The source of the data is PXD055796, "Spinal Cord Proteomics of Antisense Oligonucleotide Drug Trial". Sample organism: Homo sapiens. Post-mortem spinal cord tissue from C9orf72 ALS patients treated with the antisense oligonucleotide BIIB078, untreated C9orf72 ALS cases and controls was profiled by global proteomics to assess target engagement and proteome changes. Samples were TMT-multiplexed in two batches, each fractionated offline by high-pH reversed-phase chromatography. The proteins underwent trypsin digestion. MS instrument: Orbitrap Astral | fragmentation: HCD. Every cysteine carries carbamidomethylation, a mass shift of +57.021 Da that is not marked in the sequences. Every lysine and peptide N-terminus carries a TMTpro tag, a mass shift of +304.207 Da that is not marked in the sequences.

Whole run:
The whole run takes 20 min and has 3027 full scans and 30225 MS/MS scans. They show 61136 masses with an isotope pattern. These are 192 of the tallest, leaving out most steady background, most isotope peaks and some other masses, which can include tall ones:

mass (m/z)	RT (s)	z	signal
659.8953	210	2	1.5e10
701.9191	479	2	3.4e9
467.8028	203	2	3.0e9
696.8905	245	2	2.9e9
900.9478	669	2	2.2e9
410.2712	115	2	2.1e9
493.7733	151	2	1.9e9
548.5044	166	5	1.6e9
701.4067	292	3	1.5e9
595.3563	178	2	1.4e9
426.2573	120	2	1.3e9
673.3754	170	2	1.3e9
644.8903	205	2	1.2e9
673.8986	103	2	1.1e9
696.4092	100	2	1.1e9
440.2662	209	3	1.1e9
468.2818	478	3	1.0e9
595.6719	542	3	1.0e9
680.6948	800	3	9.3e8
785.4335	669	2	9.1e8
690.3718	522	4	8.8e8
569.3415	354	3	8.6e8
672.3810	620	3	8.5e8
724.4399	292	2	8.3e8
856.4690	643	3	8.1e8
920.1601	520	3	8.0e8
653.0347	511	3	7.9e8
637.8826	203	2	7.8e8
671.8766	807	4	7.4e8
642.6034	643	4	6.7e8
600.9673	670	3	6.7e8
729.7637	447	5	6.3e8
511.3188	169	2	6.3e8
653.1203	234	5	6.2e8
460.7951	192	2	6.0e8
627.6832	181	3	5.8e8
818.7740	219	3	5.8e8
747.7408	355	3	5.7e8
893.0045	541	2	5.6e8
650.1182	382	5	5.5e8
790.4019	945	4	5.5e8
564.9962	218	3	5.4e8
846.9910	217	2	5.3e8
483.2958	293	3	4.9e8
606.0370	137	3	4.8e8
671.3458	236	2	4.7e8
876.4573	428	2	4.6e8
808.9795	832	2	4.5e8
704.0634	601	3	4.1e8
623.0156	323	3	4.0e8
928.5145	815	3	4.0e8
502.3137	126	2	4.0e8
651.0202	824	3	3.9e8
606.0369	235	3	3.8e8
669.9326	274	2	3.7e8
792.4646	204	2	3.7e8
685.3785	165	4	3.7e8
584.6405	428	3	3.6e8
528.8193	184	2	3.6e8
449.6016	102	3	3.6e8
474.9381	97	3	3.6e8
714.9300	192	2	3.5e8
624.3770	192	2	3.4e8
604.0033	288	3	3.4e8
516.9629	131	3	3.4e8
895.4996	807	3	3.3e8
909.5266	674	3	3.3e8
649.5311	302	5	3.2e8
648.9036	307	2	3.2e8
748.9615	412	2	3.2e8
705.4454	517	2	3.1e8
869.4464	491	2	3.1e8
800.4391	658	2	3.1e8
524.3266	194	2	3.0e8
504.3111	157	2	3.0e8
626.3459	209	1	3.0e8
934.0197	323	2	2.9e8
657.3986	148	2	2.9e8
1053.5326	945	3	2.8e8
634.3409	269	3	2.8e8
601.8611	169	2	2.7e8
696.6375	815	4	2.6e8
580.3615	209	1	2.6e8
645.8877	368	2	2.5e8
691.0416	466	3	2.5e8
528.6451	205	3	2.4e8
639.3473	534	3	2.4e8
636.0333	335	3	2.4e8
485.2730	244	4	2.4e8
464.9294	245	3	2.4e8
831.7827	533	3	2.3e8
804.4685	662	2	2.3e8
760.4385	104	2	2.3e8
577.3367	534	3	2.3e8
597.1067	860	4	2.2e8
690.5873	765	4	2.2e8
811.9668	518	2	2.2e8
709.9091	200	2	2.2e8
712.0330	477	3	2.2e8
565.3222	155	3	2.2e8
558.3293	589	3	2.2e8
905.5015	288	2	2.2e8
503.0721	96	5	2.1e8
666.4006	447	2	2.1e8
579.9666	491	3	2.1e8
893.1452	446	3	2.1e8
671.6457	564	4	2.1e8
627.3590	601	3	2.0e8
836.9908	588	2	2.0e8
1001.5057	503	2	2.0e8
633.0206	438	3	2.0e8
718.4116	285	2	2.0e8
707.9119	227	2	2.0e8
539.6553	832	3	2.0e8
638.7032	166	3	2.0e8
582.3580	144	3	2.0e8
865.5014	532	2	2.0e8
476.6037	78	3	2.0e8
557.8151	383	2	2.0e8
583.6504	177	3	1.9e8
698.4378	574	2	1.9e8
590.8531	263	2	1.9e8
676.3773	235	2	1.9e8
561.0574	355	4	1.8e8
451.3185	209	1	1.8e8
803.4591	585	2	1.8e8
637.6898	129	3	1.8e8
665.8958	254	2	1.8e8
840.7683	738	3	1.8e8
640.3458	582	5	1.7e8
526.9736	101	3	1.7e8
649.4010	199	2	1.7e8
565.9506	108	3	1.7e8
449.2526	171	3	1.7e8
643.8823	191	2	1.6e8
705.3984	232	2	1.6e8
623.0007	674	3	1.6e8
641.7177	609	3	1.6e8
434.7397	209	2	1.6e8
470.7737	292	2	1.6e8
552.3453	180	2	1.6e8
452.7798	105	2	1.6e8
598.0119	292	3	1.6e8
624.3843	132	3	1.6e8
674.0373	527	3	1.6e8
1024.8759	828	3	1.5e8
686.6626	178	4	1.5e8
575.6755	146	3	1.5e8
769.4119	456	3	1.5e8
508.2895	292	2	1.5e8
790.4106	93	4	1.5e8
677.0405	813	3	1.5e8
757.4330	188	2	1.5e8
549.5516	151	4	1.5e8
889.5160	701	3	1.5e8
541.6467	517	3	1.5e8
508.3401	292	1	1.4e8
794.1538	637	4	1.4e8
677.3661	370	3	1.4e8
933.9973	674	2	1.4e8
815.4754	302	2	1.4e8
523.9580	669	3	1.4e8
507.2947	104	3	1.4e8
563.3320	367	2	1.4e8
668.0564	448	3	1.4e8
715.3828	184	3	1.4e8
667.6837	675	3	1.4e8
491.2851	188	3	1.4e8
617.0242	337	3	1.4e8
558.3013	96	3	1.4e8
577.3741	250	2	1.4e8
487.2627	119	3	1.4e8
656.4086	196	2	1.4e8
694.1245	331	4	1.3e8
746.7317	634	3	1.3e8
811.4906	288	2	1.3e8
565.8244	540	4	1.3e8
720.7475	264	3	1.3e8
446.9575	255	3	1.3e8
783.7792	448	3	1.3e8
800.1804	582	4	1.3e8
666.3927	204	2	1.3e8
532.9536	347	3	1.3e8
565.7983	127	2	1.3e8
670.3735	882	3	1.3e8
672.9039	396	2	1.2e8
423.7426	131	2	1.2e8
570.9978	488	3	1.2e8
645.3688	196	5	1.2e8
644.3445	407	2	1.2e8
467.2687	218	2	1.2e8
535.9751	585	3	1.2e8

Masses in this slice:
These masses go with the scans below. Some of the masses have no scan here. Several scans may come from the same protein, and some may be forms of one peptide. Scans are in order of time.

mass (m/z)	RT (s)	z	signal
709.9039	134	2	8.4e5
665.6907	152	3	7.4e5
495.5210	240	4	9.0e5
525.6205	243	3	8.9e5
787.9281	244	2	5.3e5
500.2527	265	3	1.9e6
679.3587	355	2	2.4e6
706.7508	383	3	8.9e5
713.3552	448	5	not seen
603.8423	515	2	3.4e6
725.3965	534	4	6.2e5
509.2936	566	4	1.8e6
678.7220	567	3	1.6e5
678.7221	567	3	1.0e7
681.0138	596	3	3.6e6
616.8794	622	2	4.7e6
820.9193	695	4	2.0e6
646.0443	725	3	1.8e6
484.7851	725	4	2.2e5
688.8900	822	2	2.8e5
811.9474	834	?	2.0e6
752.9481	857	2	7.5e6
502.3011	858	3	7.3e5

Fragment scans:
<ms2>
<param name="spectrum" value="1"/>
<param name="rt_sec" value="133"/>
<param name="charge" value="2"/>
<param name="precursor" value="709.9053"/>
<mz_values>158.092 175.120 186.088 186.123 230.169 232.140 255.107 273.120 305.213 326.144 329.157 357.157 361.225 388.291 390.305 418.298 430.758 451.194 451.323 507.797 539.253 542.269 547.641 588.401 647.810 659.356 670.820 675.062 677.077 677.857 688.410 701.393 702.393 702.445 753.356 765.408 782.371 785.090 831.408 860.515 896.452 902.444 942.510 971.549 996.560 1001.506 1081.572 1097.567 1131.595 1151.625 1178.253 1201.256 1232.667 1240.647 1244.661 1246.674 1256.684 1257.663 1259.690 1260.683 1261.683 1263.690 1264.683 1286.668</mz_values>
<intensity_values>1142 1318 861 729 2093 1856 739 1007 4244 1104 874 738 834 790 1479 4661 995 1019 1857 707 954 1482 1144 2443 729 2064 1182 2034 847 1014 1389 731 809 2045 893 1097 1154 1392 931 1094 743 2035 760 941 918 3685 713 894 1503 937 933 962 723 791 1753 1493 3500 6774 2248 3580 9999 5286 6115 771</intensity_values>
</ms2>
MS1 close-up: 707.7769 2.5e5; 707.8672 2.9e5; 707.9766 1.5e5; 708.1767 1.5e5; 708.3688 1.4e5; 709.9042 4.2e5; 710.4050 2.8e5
Peaks accounted for:
| m/z | ion |
|---|---|
| 175.12 | y1 |
| 232.14 | y2 |
| 831.41 | y8 |
| 902.44 | y9 |
| 1001.51 | y10 |
| 418.30 | b1 |
| 588.40 | b3 |
| 702.45 | b4 |
| 860.52 | b6 |
| 158.09 | y1-NH3 |
| 329.16 | y3-NH3 |
| 542.27 | y5-NH3 |
| 390.31 | a1 |
| 701.39 | p-NH3²⁺ |
| 255.11 | int(ANS-H2O) |
| 273.12 | int(ANS) |
| 305.21 | tag ion |
Interpretation: IVANSANVNGR
Probability: 0.99

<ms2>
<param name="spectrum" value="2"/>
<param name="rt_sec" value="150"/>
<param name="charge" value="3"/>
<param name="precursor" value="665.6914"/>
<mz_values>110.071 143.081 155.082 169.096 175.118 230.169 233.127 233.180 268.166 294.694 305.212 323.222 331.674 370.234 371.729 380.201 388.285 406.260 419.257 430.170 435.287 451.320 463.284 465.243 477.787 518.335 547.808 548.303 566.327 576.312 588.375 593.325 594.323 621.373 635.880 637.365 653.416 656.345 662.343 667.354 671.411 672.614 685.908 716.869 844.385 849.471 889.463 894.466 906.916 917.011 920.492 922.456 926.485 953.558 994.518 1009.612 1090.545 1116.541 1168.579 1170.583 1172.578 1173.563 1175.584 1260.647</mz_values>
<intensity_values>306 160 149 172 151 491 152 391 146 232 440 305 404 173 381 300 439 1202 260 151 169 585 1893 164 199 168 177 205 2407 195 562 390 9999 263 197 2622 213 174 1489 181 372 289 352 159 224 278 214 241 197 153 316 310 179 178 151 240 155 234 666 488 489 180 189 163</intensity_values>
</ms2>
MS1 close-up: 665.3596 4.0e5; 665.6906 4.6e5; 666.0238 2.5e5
Peaks accounted for:
| m/z | ion |
|---|---|
| 451.32 | y1 |
| 588.38 | y2 |
| 294.69 | y2²⁺ |
| 667.35 | y9²⁺ |
| 419.26 | b1 |
| 548.30 | b2 |
| 662.34 | b3 |
| 922.46 | b5 |
| 1090.55 | b7 |
| 1260.65 | b9 |
| 671.41 | y3-CH4SO |
| 1009.61 | y7-CH4SO |
| 1172.58 | b8-NH3 |
| 894.47 | a5 |
| 110.07 | imm(H) |
| 305.21 | tag ion |
Interpretation: NENPYPAVAM[+15.9949]HK
Probability: 0.90

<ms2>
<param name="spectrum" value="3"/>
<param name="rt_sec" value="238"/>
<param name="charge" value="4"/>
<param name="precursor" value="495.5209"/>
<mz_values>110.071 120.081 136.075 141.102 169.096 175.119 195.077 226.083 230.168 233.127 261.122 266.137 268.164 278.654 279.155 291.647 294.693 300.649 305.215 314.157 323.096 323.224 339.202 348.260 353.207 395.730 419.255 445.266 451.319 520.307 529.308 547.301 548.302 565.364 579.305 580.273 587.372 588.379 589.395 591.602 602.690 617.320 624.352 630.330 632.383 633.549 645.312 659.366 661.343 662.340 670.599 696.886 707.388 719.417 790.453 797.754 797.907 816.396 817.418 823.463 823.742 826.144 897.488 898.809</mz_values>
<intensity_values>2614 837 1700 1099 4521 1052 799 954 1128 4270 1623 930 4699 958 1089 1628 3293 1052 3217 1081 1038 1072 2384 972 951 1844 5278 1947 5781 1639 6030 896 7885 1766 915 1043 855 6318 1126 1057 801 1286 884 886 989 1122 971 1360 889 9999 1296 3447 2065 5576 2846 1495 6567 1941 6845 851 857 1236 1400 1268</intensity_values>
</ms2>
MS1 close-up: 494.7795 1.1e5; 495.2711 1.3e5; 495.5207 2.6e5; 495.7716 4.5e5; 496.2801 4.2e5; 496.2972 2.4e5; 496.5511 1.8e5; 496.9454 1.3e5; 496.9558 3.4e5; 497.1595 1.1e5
Compared with scan 2, the neutral mass is about 16.00 Da lighter. Recurring here: scan 2's b1, b2, b3, y1, y2 and y2²⁺. Moved by the same mass, divided by the ion's charge: scan 2's y9²⁺ to 659.37.
Peaks accounted for:
| m/z | ion |
|---|---|
| 451.32 | y1 |
| 588.38 | y2 |
| 294.69 | y2²⁺ |
| 719.42 | y3 |
| 790.45 | y4 |
| 395.73 | y4²⁺ |
| 445.27 | y5²⁺ |
| 529.31 | y7²⁺ |
| 353.21 | y7³⁺ |
| 659.37 | y9²⁺ |
| 419.26 | b1 |
| 548.30 | b2 |
| 662.34 | b3 |
| 645.31 | b3-NH3 |
| 520.31 | a2 |
| 141.10 | int(PA-CO) |
| 169.10 | int(PA) |
| 233.13 | int(PY-CO) |
| 261.12 | int(PY) |
| 268.16 | int(PAV) |
| 339.20 | int(PAVA) |
| 110.07 | imm(H) |
| 136.08 | imm(Y) |
| 305.22 | tag ion |
Interpretation: NENPYPAVAMHK
Probability: 0.99

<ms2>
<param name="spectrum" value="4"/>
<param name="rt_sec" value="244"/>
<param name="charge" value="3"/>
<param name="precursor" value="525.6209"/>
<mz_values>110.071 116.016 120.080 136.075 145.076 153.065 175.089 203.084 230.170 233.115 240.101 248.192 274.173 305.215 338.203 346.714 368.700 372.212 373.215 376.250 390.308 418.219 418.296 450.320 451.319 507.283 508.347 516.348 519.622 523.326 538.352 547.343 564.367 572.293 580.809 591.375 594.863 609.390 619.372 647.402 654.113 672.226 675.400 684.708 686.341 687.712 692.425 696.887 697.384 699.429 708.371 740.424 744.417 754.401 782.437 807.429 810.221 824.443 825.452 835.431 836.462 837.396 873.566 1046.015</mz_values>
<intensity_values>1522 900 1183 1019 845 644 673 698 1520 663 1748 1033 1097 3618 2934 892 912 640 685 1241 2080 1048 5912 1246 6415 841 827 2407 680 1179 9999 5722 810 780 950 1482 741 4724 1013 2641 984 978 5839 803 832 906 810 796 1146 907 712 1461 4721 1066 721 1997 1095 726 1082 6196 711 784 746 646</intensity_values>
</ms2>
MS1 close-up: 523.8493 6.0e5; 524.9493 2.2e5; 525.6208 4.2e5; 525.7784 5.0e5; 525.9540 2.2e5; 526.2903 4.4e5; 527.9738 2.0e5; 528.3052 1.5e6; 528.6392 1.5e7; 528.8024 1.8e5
Peaks accounted for:
| m/z | ion |
|---|---|
| 451.32 | y1 |
| 538.35 | y2 |
| 609.39 | y3 |
| 740.42 | y4 |
| 418.30 | b1 |
| 547.34 | b2 |
| 675.40 | b3 |
| 835.43 | b4 |
| 591.38 | y3-H2O |
| 390.31 | a1 |
| 647.40 | a3 |
| 519.62 | p-H2O³⁺ |
| 175.09 | int(MA-CO) |
| 203.08 | int(MA) |
| 305.22 | tag ion |
Interpretation: LEQCMASK
Probability: 0.99

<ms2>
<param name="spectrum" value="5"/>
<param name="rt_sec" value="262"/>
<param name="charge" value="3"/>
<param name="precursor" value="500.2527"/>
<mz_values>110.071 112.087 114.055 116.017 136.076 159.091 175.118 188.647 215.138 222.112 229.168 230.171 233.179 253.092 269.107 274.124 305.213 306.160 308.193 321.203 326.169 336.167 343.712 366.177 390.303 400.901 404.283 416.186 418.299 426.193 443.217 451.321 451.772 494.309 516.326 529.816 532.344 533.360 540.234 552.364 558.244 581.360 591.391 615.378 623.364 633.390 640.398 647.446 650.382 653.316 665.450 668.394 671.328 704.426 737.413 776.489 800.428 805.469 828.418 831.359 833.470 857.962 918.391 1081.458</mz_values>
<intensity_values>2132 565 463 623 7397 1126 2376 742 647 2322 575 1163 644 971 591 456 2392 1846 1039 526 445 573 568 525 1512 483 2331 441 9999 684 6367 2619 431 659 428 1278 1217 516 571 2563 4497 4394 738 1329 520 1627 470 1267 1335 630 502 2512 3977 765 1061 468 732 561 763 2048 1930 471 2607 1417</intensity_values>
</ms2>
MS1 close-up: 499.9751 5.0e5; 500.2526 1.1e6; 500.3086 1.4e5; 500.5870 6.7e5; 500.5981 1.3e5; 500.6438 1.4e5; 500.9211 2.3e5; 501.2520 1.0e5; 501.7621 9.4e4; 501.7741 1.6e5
Peaks accounted for:
| m/z | ion |
|---|---|
| 175.12 | y1 |
| 306.16 | y2 |
| 443.22 | y3 |
| 222.11 | y3²⁺ |
| 558.24 | y4 |
| 671.33 | y5 |
| 336.17 | y5²⁺ |
| 831.36 | y6 |
| 416.19 | y6²⁺ |
| 918.39 | y7 |
| 1081.46 | y8 |
| 418.30 | b1 |
| 581.36 | b2 |
| 668.39 | b3 |
| 828.42 | b4 |
| 426.19 | y3-NH3 |
| 540.23 | y4-H2O |
| 653.32 | y5-H2O |
| 650.38 | b3-H2O |
| 390.30 | a1 |
| 640.40 | a3 |
| 800.43 | a4 |
| 253.09 | int(DH) |
| 269.11 | int(HM) |
| 274.12 | int(CL) |
| 366.18 | int(LDH) |
| 110.07 | imm(H) |
| 112.09 | imm(R-NH3) |
| 136.08 | imm(Y) |
| 305.21 | tag ion |
Interpretation: LYSCLDHMR
Probability: 0.99

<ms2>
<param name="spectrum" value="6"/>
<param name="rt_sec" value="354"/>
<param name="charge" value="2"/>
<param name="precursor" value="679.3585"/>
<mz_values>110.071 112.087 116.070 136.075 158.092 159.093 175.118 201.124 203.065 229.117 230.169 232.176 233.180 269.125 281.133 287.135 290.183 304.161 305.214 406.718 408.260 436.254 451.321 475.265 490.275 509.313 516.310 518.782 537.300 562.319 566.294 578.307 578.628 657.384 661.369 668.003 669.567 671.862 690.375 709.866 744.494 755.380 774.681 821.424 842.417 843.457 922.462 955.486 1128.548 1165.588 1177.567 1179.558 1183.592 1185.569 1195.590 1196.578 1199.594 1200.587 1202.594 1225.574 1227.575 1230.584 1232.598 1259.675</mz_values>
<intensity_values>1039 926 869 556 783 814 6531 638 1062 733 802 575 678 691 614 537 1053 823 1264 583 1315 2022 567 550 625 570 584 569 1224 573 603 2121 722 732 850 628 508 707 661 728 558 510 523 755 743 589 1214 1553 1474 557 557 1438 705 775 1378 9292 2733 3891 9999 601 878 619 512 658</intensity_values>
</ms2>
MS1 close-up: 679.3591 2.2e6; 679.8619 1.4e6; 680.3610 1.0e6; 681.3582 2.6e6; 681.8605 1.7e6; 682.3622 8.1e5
Peaks accounted for:
| m/z | ion |
|---|---|
| 175.12 | y1 |
| 304.16 | y2 |
| 516.31 | y4 |
| 690.38 | y6 |
| 821.42 | y7 |
| 922.46 | y8 |
| 436.25 | b1 |
| 537.30 | b2 |
| 755.38 | b4 |
| 955.49 | b6 |
| 1183.59 | b8 |
| 158.09 | y1-NH3 |
| 287.14 | y2-NH3 |
| 1165.59 | b8-H2O |
| 408.26 | a1 |
| 509.31 | a2 |
| 112.09 | imm(R-NH3) |
| 305.21 | tag ion |
Interpretation: MTMSSLVER
Probability: 0.99

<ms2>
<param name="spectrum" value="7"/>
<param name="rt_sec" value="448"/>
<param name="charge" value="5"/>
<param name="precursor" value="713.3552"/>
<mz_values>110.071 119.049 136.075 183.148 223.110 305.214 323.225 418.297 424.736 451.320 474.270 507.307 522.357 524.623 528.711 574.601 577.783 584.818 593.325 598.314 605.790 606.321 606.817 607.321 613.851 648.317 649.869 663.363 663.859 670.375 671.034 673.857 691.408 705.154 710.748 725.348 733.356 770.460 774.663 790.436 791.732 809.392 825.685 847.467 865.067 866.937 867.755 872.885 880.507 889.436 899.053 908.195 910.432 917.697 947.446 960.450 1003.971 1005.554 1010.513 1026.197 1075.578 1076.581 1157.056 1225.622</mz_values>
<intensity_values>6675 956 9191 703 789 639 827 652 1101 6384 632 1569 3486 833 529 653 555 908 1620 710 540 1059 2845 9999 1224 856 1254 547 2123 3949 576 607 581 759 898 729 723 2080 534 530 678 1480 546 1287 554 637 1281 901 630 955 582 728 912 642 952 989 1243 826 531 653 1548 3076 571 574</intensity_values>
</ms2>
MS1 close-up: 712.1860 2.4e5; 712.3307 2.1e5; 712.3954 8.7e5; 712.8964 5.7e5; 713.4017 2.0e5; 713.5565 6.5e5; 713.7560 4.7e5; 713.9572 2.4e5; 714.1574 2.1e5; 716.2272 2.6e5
Peaks accounted for:
| m/z | ion |
|---|---|
| 451.32 | y1 |
| 522.36 | y2 |
| 507.31 | b2 |
| 670.38 | b3 |
| 880.51 | b5 |
| 1225.62 | b8 |
| 889.44 | b13²⁺ |
| 110.07 | imm(H) |
| 136.08 | imm(Y) |
| 305.21 | tag ion |
Interpretation: TTYPIDETMIHNGPPHNSNFGYSYAK
Probability: 0.90

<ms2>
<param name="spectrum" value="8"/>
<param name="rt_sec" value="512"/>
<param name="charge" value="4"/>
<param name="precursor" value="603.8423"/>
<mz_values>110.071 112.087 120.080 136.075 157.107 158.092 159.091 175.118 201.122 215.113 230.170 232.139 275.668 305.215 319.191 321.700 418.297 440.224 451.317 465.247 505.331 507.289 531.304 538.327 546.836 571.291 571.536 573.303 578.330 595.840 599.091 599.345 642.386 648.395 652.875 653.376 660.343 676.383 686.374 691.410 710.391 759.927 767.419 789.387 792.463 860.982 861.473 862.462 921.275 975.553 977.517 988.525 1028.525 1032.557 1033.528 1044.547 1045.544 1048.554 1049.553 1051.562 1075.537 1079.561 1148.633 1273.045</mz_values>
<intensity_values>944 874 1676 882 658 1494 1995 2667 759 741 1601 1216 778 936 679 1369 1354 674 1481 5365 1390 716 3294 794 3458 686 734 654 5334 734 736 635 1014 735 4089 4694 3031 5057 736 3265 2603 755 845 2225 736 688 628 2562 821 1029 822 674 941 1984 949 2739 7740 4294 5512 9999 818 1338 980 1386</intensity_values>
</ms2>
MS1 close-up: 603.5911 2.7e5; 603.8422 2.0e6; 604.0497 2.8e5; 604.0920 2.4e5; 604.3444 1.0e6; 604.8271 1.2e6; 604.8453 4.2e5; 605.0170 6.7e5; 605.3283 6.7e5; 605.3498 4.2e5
Peaks accounted for:
| m/z | ion |
|---|---|
| 451.32 | y1 |
| 546.84 | y7²⁺ |
| 652.88 | y9²⁺ |
| 710.39 | y10²⁺ |
| 759.93 | y11²⁺ |
| 860.98 | y13²⁺ |
| 465.25 | b1 |
| 578.33 | b2 |
| 691.41 | b3 |
| 792.46 | b4 |
| 538.33 | y7-NH3²⁺ |
| 595.84 | y8-NH3²⁺ |
| 599.09 | p-H2O⁴⁺ |
| 599.35 | p-NH3⁴⁺ |
| 112.09 | imm(R-NH3) |
| 305.22 | tag ion |
| 653.38 | y9²⁺ M+1 |
Interpretation: CILTTVDPDTGVIDRK picked at isotope +1
Probability: 0.99

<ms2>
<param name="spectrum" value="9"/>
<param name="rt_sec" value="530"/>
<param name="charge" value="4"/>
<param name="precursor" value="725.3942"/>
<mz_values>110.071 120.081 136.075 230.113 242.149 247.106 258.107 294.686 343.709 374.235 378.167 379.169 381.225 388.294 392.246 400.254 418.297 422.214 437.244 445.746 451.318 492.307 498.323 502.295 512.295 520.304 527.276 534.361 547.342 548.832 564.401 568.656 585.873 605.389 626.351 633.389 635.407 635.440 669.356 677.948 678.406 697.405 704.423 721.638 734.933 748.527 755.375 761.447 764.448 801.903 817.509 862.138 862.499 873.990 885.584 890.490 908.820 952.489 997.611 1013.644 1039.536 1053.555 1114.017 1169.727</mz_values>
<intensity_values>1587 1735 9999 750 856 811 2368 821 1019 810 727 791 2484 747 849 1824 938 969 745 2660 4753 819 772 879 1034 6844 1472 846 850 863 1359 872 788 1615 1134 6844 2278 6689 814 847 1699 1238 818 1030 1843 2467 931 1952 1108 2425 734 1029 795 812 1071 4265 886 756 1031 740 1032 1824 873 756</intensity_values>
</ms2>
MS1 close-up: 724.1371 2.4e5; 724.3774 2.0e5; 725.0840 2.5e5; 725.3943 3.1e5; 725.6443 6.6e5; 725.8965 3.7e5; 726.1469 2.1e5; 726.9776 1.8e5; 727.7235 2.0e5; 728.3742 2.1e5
Peaks accounted for:
| m/z | ion |
|---|---|
| 451.32 | y1 |
| 564.40 | y2 |
| 635.44 | y3 |
| 748.53 | y4 |
| 885.58 | y5 |
| 1013.64 | y6 |
| 1169.73 | y8 |
| 734.93 | y12²⁺ |
| 392.25 | b1 |
| 520.30 | b2 |
| 633.39 | b3 |
| 761.45 | b4 |
| 890.49 | b5 |
| 1053.56 | b6 |
| 502.30 | b2-H2O |
| 492.31 | a2 |
| 605.39 | a3 |
| 862.50 | a5 |
| 230.11 | int(QE-CO) |
| 242.15 | int(QI) |
| 258.11 | int(QE) |
| 378.17 | int(YVD) |
| 422.21 | int(GVQH) |
| 110.07 | imm(H) |
| 136.08 | imm(Y) |
Interpretation: SQIQEYVDYNGGAGVQHIALK
Probability: 0.99

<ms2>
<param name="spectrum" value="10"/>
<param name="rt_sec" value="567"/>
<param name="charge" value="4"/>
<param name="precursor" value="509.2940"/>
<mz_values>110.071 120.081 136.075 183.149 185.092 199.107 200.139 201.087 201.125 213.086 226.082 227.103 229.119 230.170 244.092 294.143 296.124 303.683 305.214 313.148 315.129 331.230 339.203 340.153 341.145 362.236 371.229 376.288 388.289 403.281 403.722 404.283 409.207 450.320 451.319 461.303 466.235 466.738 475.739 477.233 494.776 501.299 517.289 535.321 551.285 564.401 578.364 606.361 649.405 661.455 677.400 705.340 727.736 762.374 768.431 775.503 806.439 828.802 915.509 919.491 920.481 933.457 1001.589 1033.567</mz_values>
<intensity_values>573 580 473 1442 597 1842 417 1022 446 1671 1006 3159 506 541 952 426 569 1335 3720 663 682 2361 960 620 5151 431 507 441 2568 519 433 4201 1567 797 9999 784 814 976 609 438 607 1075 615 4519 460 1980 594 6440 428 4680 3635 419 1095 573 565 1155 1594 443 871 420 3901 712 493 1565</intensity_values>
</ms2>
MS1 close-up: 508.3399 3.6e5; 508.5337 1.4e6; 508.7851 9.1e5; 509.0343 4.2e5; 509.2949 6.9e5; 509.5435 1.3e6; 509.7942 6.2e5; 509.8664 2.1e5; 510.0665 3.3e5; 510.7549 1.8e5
Peaks accounted for:
| m/z | ion |
|---|---|
| 451.32 | y1 |
| 564.40 | y2 |
| 661.46 | y3 |
| 331.23 | y3²⁺ |
| 775.50 | y4 |
| 1001.59 | y6 |
| 501.30 | y6²⁺ |
| 404.28 | b1 |
| 535.32 | b2 |
| 606.36 | b3 |
| 677.40 | b4 |
| 806.44 | b5 |
| 920.48 | b6 |
| 1033.57 | b7 |
| 376.29 | a1 |
| 578.36 | a3 |
| 649.41 | a4 |
| 199.11 | int(PE-CO) |
| 201.09 | int(AE) |
| 226.08 | int(EN-H2O) |
| 227.10 | int(PE) |
| 244.09 | int(EN) |
| 315.13 | int(AEN) |
| 341.15 | int(PEN) |
| 551.29 | int(PENPL) |
| 305.21 | tag ion |
Interpretation: VMAAENIPENPLK
Probability: 0.99

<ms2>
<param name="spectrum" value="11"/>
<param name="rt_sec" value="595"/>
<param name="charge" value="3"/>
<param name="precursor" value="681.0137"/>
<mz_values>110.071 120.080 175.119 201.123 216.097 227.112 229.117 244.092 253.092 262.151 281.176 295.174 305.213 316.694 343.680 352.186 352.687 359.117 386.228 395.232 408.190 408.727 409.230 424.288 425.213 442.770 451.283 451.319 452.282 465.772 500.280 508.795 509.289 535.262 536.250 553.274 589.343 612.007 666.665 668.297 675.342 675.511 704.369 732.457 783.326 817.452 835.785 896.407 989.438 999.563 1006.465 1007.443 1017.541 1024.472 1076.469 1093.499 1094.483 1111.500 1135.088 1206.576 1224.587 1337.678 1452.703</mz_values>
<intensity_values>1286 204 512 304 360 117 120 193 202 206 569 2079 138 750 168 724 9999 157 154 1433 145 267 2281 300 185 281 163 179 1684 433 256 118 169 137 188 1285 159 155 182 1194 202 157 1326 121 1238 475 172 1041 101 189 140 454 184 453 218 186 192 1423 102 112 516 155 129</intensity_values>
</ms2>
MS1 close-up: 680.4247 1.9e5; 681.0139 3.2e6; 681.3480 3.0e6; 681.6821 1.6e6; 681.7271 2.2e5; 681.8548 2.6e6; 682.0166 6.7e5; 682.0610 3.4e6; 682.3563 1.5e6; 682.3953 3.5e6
Peaks accounted for:
| m/z | ion |
|---|---|
| 175.12 | y1 |
| 262.15 | y2 |
| 425.21 | y3 |
| 553.27 | y4 |
| 668.30 | y5 |
| 783.33 | y6 |
| 896.41 | y7 |
| 1024.47 | y8 |
| 1111.50 | y9 |
| 1224.59 | y10 |
| 1337.68 | y11 |
| 1452.70 | y12 |
| 452.28 | b1 |
| 589.34 | b2 |
| 295.17 | b2²⁺ |
| 704.37 | b3 |
| 352.69 | b3²⁺ |
| 817.45 | b4 |
| 409.23 | b4²⁺ |
| 465.77 | b5²⁺ |
| 509.29 | b6²⁺ |
| 408.19 | y3-NH3 |
| 535.26 | y4-H2O |
| 536.25 | y4-NH3 |
| 1006.47 | y8-H2O |
| 1007.44 | y8-NH3 |
| 1093.50 | y9-H2O |
| 1094.48 | y9-NH3 |
| 1206.58 | y10-H2O |
| 343.68 | b3-H2O²⁺ |
| 999.56 | b6-H2O |
| 500.28 | b6-H2O²⁺ |
| 424.29 | a1 |
| 675.34 | p-NH3³⁺ |
| 201.12 | int(LS) |
| 216.10 | int(SQ) |
| 229.12 | int(DL) |
| 244.09 | int(DQ) |
| 253.09 | int(HD) |
| 359.12 | int(DDQ) |
| 110.07 | imm(H) |
| 120.08 | imm(F) |
| 305.21 | tag ion |
Interpretation: FHDLLSQLDDQYSR
Probability: 0.99

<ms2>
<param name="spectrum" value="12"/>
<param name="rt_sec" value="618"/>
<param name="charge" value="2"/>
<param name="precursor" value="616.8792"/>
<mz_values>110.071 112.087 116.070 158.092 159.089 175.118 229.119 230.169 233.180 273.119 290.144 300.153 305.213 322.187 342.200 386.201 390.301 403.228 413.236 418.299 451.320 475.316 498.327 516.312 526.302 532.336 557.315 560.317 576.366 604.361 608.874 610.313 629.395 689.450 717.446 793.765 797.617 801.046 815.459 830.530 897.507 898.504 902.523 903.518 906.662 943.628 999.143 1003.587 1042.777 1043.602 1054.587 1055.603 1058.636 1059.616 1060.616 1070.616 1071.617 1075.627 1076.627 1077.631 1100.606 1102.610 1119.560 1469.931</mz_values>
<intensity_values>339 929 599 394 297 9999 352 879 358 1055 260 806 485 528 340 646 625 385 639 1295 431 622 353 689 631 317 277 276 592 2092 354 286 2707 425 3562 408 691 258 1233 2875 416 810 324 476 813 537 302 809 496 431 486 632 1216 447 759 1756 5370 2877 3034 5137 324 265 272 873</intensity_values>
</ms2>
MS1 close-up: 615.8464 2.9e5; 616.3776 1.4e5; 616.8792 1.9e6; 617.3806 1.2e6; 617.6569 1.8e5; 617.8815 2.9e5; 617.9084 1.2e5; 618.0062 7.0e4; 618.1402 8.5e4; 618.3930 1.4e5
Peaks accounted for:
| m/z | ion |
|---|---|
| 175.12 | y1 |
| 290.14 | y2 |
| 403.23 | y3 |
| 516.31 | y4 |
| 629.40 | y5 |
| 815.46 | y7 |
| 418.30 | b1 |
| 475.32 | b2 |
| 604.36 | b3 |
| 717.45 | b4 |
| 830.53 | b5 |
| 1058.64 | b7 |
| 158.09 | y1-NH3 |
| 273.12 | y2-NH3 |
| 386.20 | y3-NH3 |
| 390.30 | a1 |
| 576.37 | a3 |
| 689.45 | a4 |
| 229.12 | int(LD) |
| 300.15 | int(GEL) |
| 342.20 | int(LLD) |
| 413.24 | int(GELL) |
| 112.09 | imm(R-NH3) |
| 305.21 | tag ion |
Interpretation: LGELLLDR
Probability: 0.90
Runners-up: LGELILDR [0.10]

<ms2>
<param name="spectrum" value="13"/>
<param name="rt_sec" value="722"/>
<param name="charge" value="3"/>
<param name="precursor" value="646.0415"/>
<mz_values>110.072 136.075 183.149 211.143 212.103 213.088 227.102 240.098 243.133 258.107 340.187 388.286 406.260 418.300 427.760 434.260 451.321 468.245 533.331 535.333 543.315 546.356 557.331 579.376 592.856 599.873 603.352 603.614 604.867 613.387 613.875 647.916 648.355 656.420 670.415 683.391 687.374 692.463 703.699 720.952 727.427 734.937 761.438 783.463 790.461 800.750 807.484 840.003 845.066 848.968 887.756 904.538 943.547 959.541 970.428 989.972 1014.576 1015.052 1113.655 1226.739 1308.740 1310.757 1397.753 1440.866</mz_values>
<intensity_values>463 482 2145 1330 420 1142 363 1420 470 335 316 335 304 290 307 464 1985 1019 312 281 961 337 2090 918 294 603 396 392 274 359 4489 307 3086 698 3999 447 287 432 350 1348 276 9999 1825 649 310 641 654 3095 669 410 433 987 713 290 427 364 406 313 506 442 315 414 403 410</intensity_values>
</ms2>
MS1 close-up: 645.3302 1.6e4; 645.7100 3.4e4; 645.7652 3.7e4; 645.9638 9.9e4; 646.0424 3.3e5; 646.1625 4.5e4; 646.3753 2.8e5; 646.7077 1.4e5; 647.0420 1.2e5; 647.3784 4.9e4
Peaks accounted for:
| m/z | ion |
|---|---|
| 451.32 | y1 |
| 579.38 | y2 |
| 692.46 | y3 |
| 807.48 | y4 |
| 904.54 | y5 |
| 418.30 | b1 |
| 533.33 | b2 |
| 648.36 | b3 |
| 761.44 | b4 |
| 790.46 | y4-NH3 |
| 943.55 | b6-H2O |
| 1014.58 | b7-H2O |
Interpretation: IDDILSAPDLQK
Probability: 0.90

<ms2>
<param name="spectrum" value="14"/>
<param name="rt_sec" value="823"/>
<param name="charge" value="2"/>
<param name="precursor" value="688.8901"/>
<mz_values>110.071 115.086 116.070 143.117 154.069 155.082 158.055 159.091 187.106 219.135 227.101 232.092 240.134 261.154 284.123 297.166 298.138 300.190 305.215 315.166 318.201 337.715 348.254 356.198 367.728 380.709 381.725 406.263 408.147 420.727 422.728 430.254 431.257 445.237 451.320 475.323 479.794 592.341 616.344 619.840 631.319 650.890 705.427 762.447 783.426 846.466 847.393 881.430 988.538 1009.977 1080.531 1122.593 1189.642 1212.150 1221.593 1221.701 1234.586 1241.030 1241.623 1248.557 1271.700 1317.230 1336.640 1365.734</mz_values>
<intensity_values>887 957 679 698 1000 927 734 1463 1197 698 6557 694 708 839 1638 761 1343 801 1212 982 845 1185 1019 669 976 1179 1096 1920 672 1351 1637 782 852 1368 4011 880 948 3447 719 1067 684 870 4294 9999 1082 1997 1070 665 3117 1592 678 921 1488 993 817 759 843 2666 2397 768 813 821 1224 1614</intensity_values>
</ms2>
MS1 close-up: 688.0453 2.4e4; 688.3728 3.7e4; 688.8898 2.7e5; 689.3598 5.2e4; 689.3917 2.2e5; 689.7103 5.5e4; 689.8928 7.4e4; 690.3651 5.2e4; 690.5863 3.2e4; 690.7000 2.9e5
Peaks accounted for:
| m/z | ion |
|---|---|
| 219.14 | y2 |
| 318.20 | y3 |
| 406.26 | b1 |
| 592.34 | b2 |
| 705.43 | b3 |
| 762.45 | b4 |
| 988.54 | b6 |
| 300.19 | y3-H2O |
| 284.12 | int(GPE) |
| 298.14 | int(PEA) |
| 159.09 | imm(W) |
| 305.22 | tag ion |
Interpretation: TWLGPEAVSL
Probability: 0.99

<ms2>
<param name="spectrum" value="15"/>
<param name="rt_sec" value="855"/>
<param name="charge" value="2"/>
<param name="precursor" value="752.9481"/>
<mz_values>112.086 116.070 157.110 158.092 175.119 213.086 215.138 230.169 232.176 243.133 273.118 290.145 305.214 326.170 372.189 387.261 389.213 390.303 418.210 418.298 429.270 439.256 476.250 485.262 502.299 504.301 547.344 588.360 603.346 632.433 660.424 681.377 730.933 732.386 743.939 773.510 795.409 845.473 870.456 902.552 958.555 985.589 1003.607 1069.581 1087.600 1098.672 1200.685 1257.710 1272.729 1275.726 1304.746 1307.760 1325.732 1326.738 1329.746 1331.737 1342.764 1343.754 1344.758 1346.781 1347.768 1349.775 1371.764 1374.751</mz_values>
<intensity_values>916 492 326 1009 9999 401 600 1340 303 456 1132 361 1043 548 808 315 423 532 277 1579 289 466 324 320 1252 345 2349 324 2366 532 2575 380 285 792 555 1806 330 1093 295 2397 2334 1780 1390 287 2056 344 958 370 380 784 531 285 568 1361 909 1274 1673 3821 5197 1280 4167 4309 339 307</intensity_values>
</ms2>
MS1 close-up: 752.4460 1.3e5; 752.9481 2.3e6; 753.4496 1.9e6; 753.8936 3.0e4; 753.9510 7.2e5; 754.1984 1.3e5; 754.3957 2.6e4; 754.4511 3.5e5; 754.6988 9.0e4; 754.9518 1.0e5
Peaks accounted for:
| m/z | ion |
|---|---|
| 175.12 | y1 |
| 290.15 | y2 |
| 389.21 | y3 |
| 502.30 | y4 |
| 603.35 | y5 |
| 732.39 | y6 |
| 845.47 | y7 |
| 958.56 | y8 |
| 1087.60 | y9 |
| 418.30 | b1 |
| 547.34 | b2 |
| 660.42 | b3 |
| 773.51 | b4 |
| 902.55 | b5 |
| 1003.61 | b6 |
| 157.11 | y1-H2O |
| 158.09 | y1-NH3 |
| 273.12 | y2-NH3 |
| 372.19 | y3-NH3 |
| 1069.58 | y9-H2O |
| 985.59 | b6-H2O |
| 1098.67 | b7-H2O |
| 390.30 | a1 |
| 632.43 | a3 |
| 743.94 | p-H2O²⁺ |
| 215.14 | int(TI) |
| 243.13 | int(EI) |
| 485.26 | int(EILE) |
| 112.09 | imm(R-NH3) |
| 305.21 | tag ion |
Interpretation: LEILETIVDR
Probability: 0.99

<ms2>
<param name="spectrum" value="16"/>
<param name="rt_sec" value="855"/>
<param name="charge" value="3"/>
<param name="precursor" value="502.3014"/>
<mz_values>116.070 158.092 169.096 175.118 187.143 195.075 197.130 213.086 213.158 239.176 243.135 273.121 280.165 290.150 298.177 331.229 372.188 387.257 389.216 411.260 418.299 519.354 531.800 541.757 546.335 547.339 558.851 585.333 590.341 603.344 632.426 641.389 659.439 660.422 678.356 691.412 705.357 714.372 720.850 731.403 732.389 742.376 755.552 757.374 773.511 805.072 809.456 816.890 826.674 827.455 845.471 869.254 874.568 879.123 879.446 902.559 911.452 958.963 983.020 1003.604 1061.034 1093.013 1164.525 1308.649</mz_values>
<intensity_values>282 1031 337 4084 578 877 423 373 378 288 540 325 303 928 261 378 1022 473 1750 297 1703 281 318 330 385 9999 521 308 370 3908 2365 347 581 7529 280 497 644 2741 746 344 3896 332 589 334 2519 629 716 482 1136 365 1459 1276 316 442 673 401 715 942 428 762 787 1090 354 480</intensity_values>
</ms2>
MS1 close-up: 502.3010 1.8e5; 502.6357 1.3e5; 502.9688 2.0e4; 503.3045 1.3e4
Same neutral mass as scan 15, at another charge and at about the same time. Shared peaks include that scan's b5, b6, y1, y2, y3, y5, y6 and y7.
Peaks accounted for:
| m/z | ion |
|---|---|
| 175.12 | y1 |
| 290.15 | y2 |
| 389.22 | y3 |
| 603.34 | y5 |
| 732.39 | y6 |
| 845.47 | y7 |
| 418.30 | b1 |
| 547.34 | b2 |
| 660.42 | b3 |
| 773.51 | b4 |
| 902.56 | b5 |
| 1003.60 | b6 |
| 158.09 | y1-NH3 |
| 273.12 | y2-NH3 |
| 372.19 | y3-NH3 |
| 585.33 | y5-H2O |
| 714.37 | y6-H2O |
| 827.46 | y7-H2O |
| 519.35 | a2 |
| 632.43 | a3 |
| 213.16 | int(IV) |
| 243.14 | int(EI) |
Interpretation: LEILETIVDR
Probability: 0.99

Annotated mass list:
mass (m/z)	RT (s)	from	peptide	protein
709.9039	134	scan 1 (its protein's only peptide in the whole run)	IVANSANVNGR	VWA8 (rests on one peptide)
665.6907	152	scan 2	NENPYPAVAM[+15.9949]HK	SBF1
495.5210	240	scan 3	NENPYPAVAMHK	SBF1
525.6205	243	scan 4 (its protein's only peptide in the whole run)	LEQCMASK	EXOC4 (rests on one peptide)
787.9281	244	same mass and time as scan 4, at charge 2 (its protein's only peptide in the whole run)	LEQCMASK	EXOC4 (rests on one peptide)
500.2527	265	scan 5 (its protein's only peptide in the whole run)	LYSCLDHMR	HBS1L (rests on one peptide)
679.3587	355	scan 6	MTMSSLVER	SBF1
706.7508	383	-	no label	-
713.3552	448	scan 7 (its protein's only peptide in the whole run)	TTYPIDETMIHNGPPHNSNFGYSYAK	GFUS (rests on one peptide)
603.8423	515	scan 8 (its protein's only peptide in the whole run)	CILTTVDPDTGVIDRK picked at isotope +1	MTARC2 (rests on one peptide)
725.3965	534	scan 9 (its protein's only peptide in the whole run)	SQIQEYVDYNGGAGVQHIALK	HPD (rests on one peptide)
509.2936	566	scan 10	VMAAENIPENPLK	STAT1
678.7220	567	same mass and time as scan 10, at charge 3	VMAAENIPENPLK	STAT1
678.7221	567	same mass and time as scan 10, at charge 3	VMAAENIPENPLK	STAT1
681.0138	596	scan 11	FHDLLSQLDDQYSR	STAT1
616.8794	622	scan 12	LGELLLDR	CAB39 (or a close relative)
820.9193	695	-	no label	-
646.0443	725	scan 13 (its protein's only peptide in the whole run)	IDDILSAPDLQK	ARMCX1 (rests on one peptide)
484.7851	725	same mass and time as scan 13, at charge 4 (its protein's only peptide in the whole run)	IDDILSAPDLQK	ARMCX1 (rests on one peptide)
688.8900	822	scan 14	TWLGPEAVSL	MOSPD2
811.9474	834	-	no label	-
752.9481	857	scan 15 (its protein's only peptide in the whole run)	LEILETIVDR	PRKAG2 (rests on one peptide)
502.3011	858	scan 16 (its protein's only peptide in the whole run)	LEILETIVDR	PRKAG2 (rests on one peptide)

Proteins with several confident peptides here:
- Scans 2, 3 and 6: 2 peptides of Myotubularin-related protein 5 (SBF1, O95248). These scans cover residues 478-489 and 1117-1125 of its 1868 residues.
- Scans 10 and 11: 2 peptides of Signal transducer and activator of transcription 1-alpha/beta (STAT1, P42224). These scans cover residues 57-70 and 653-665 of its 750 residues.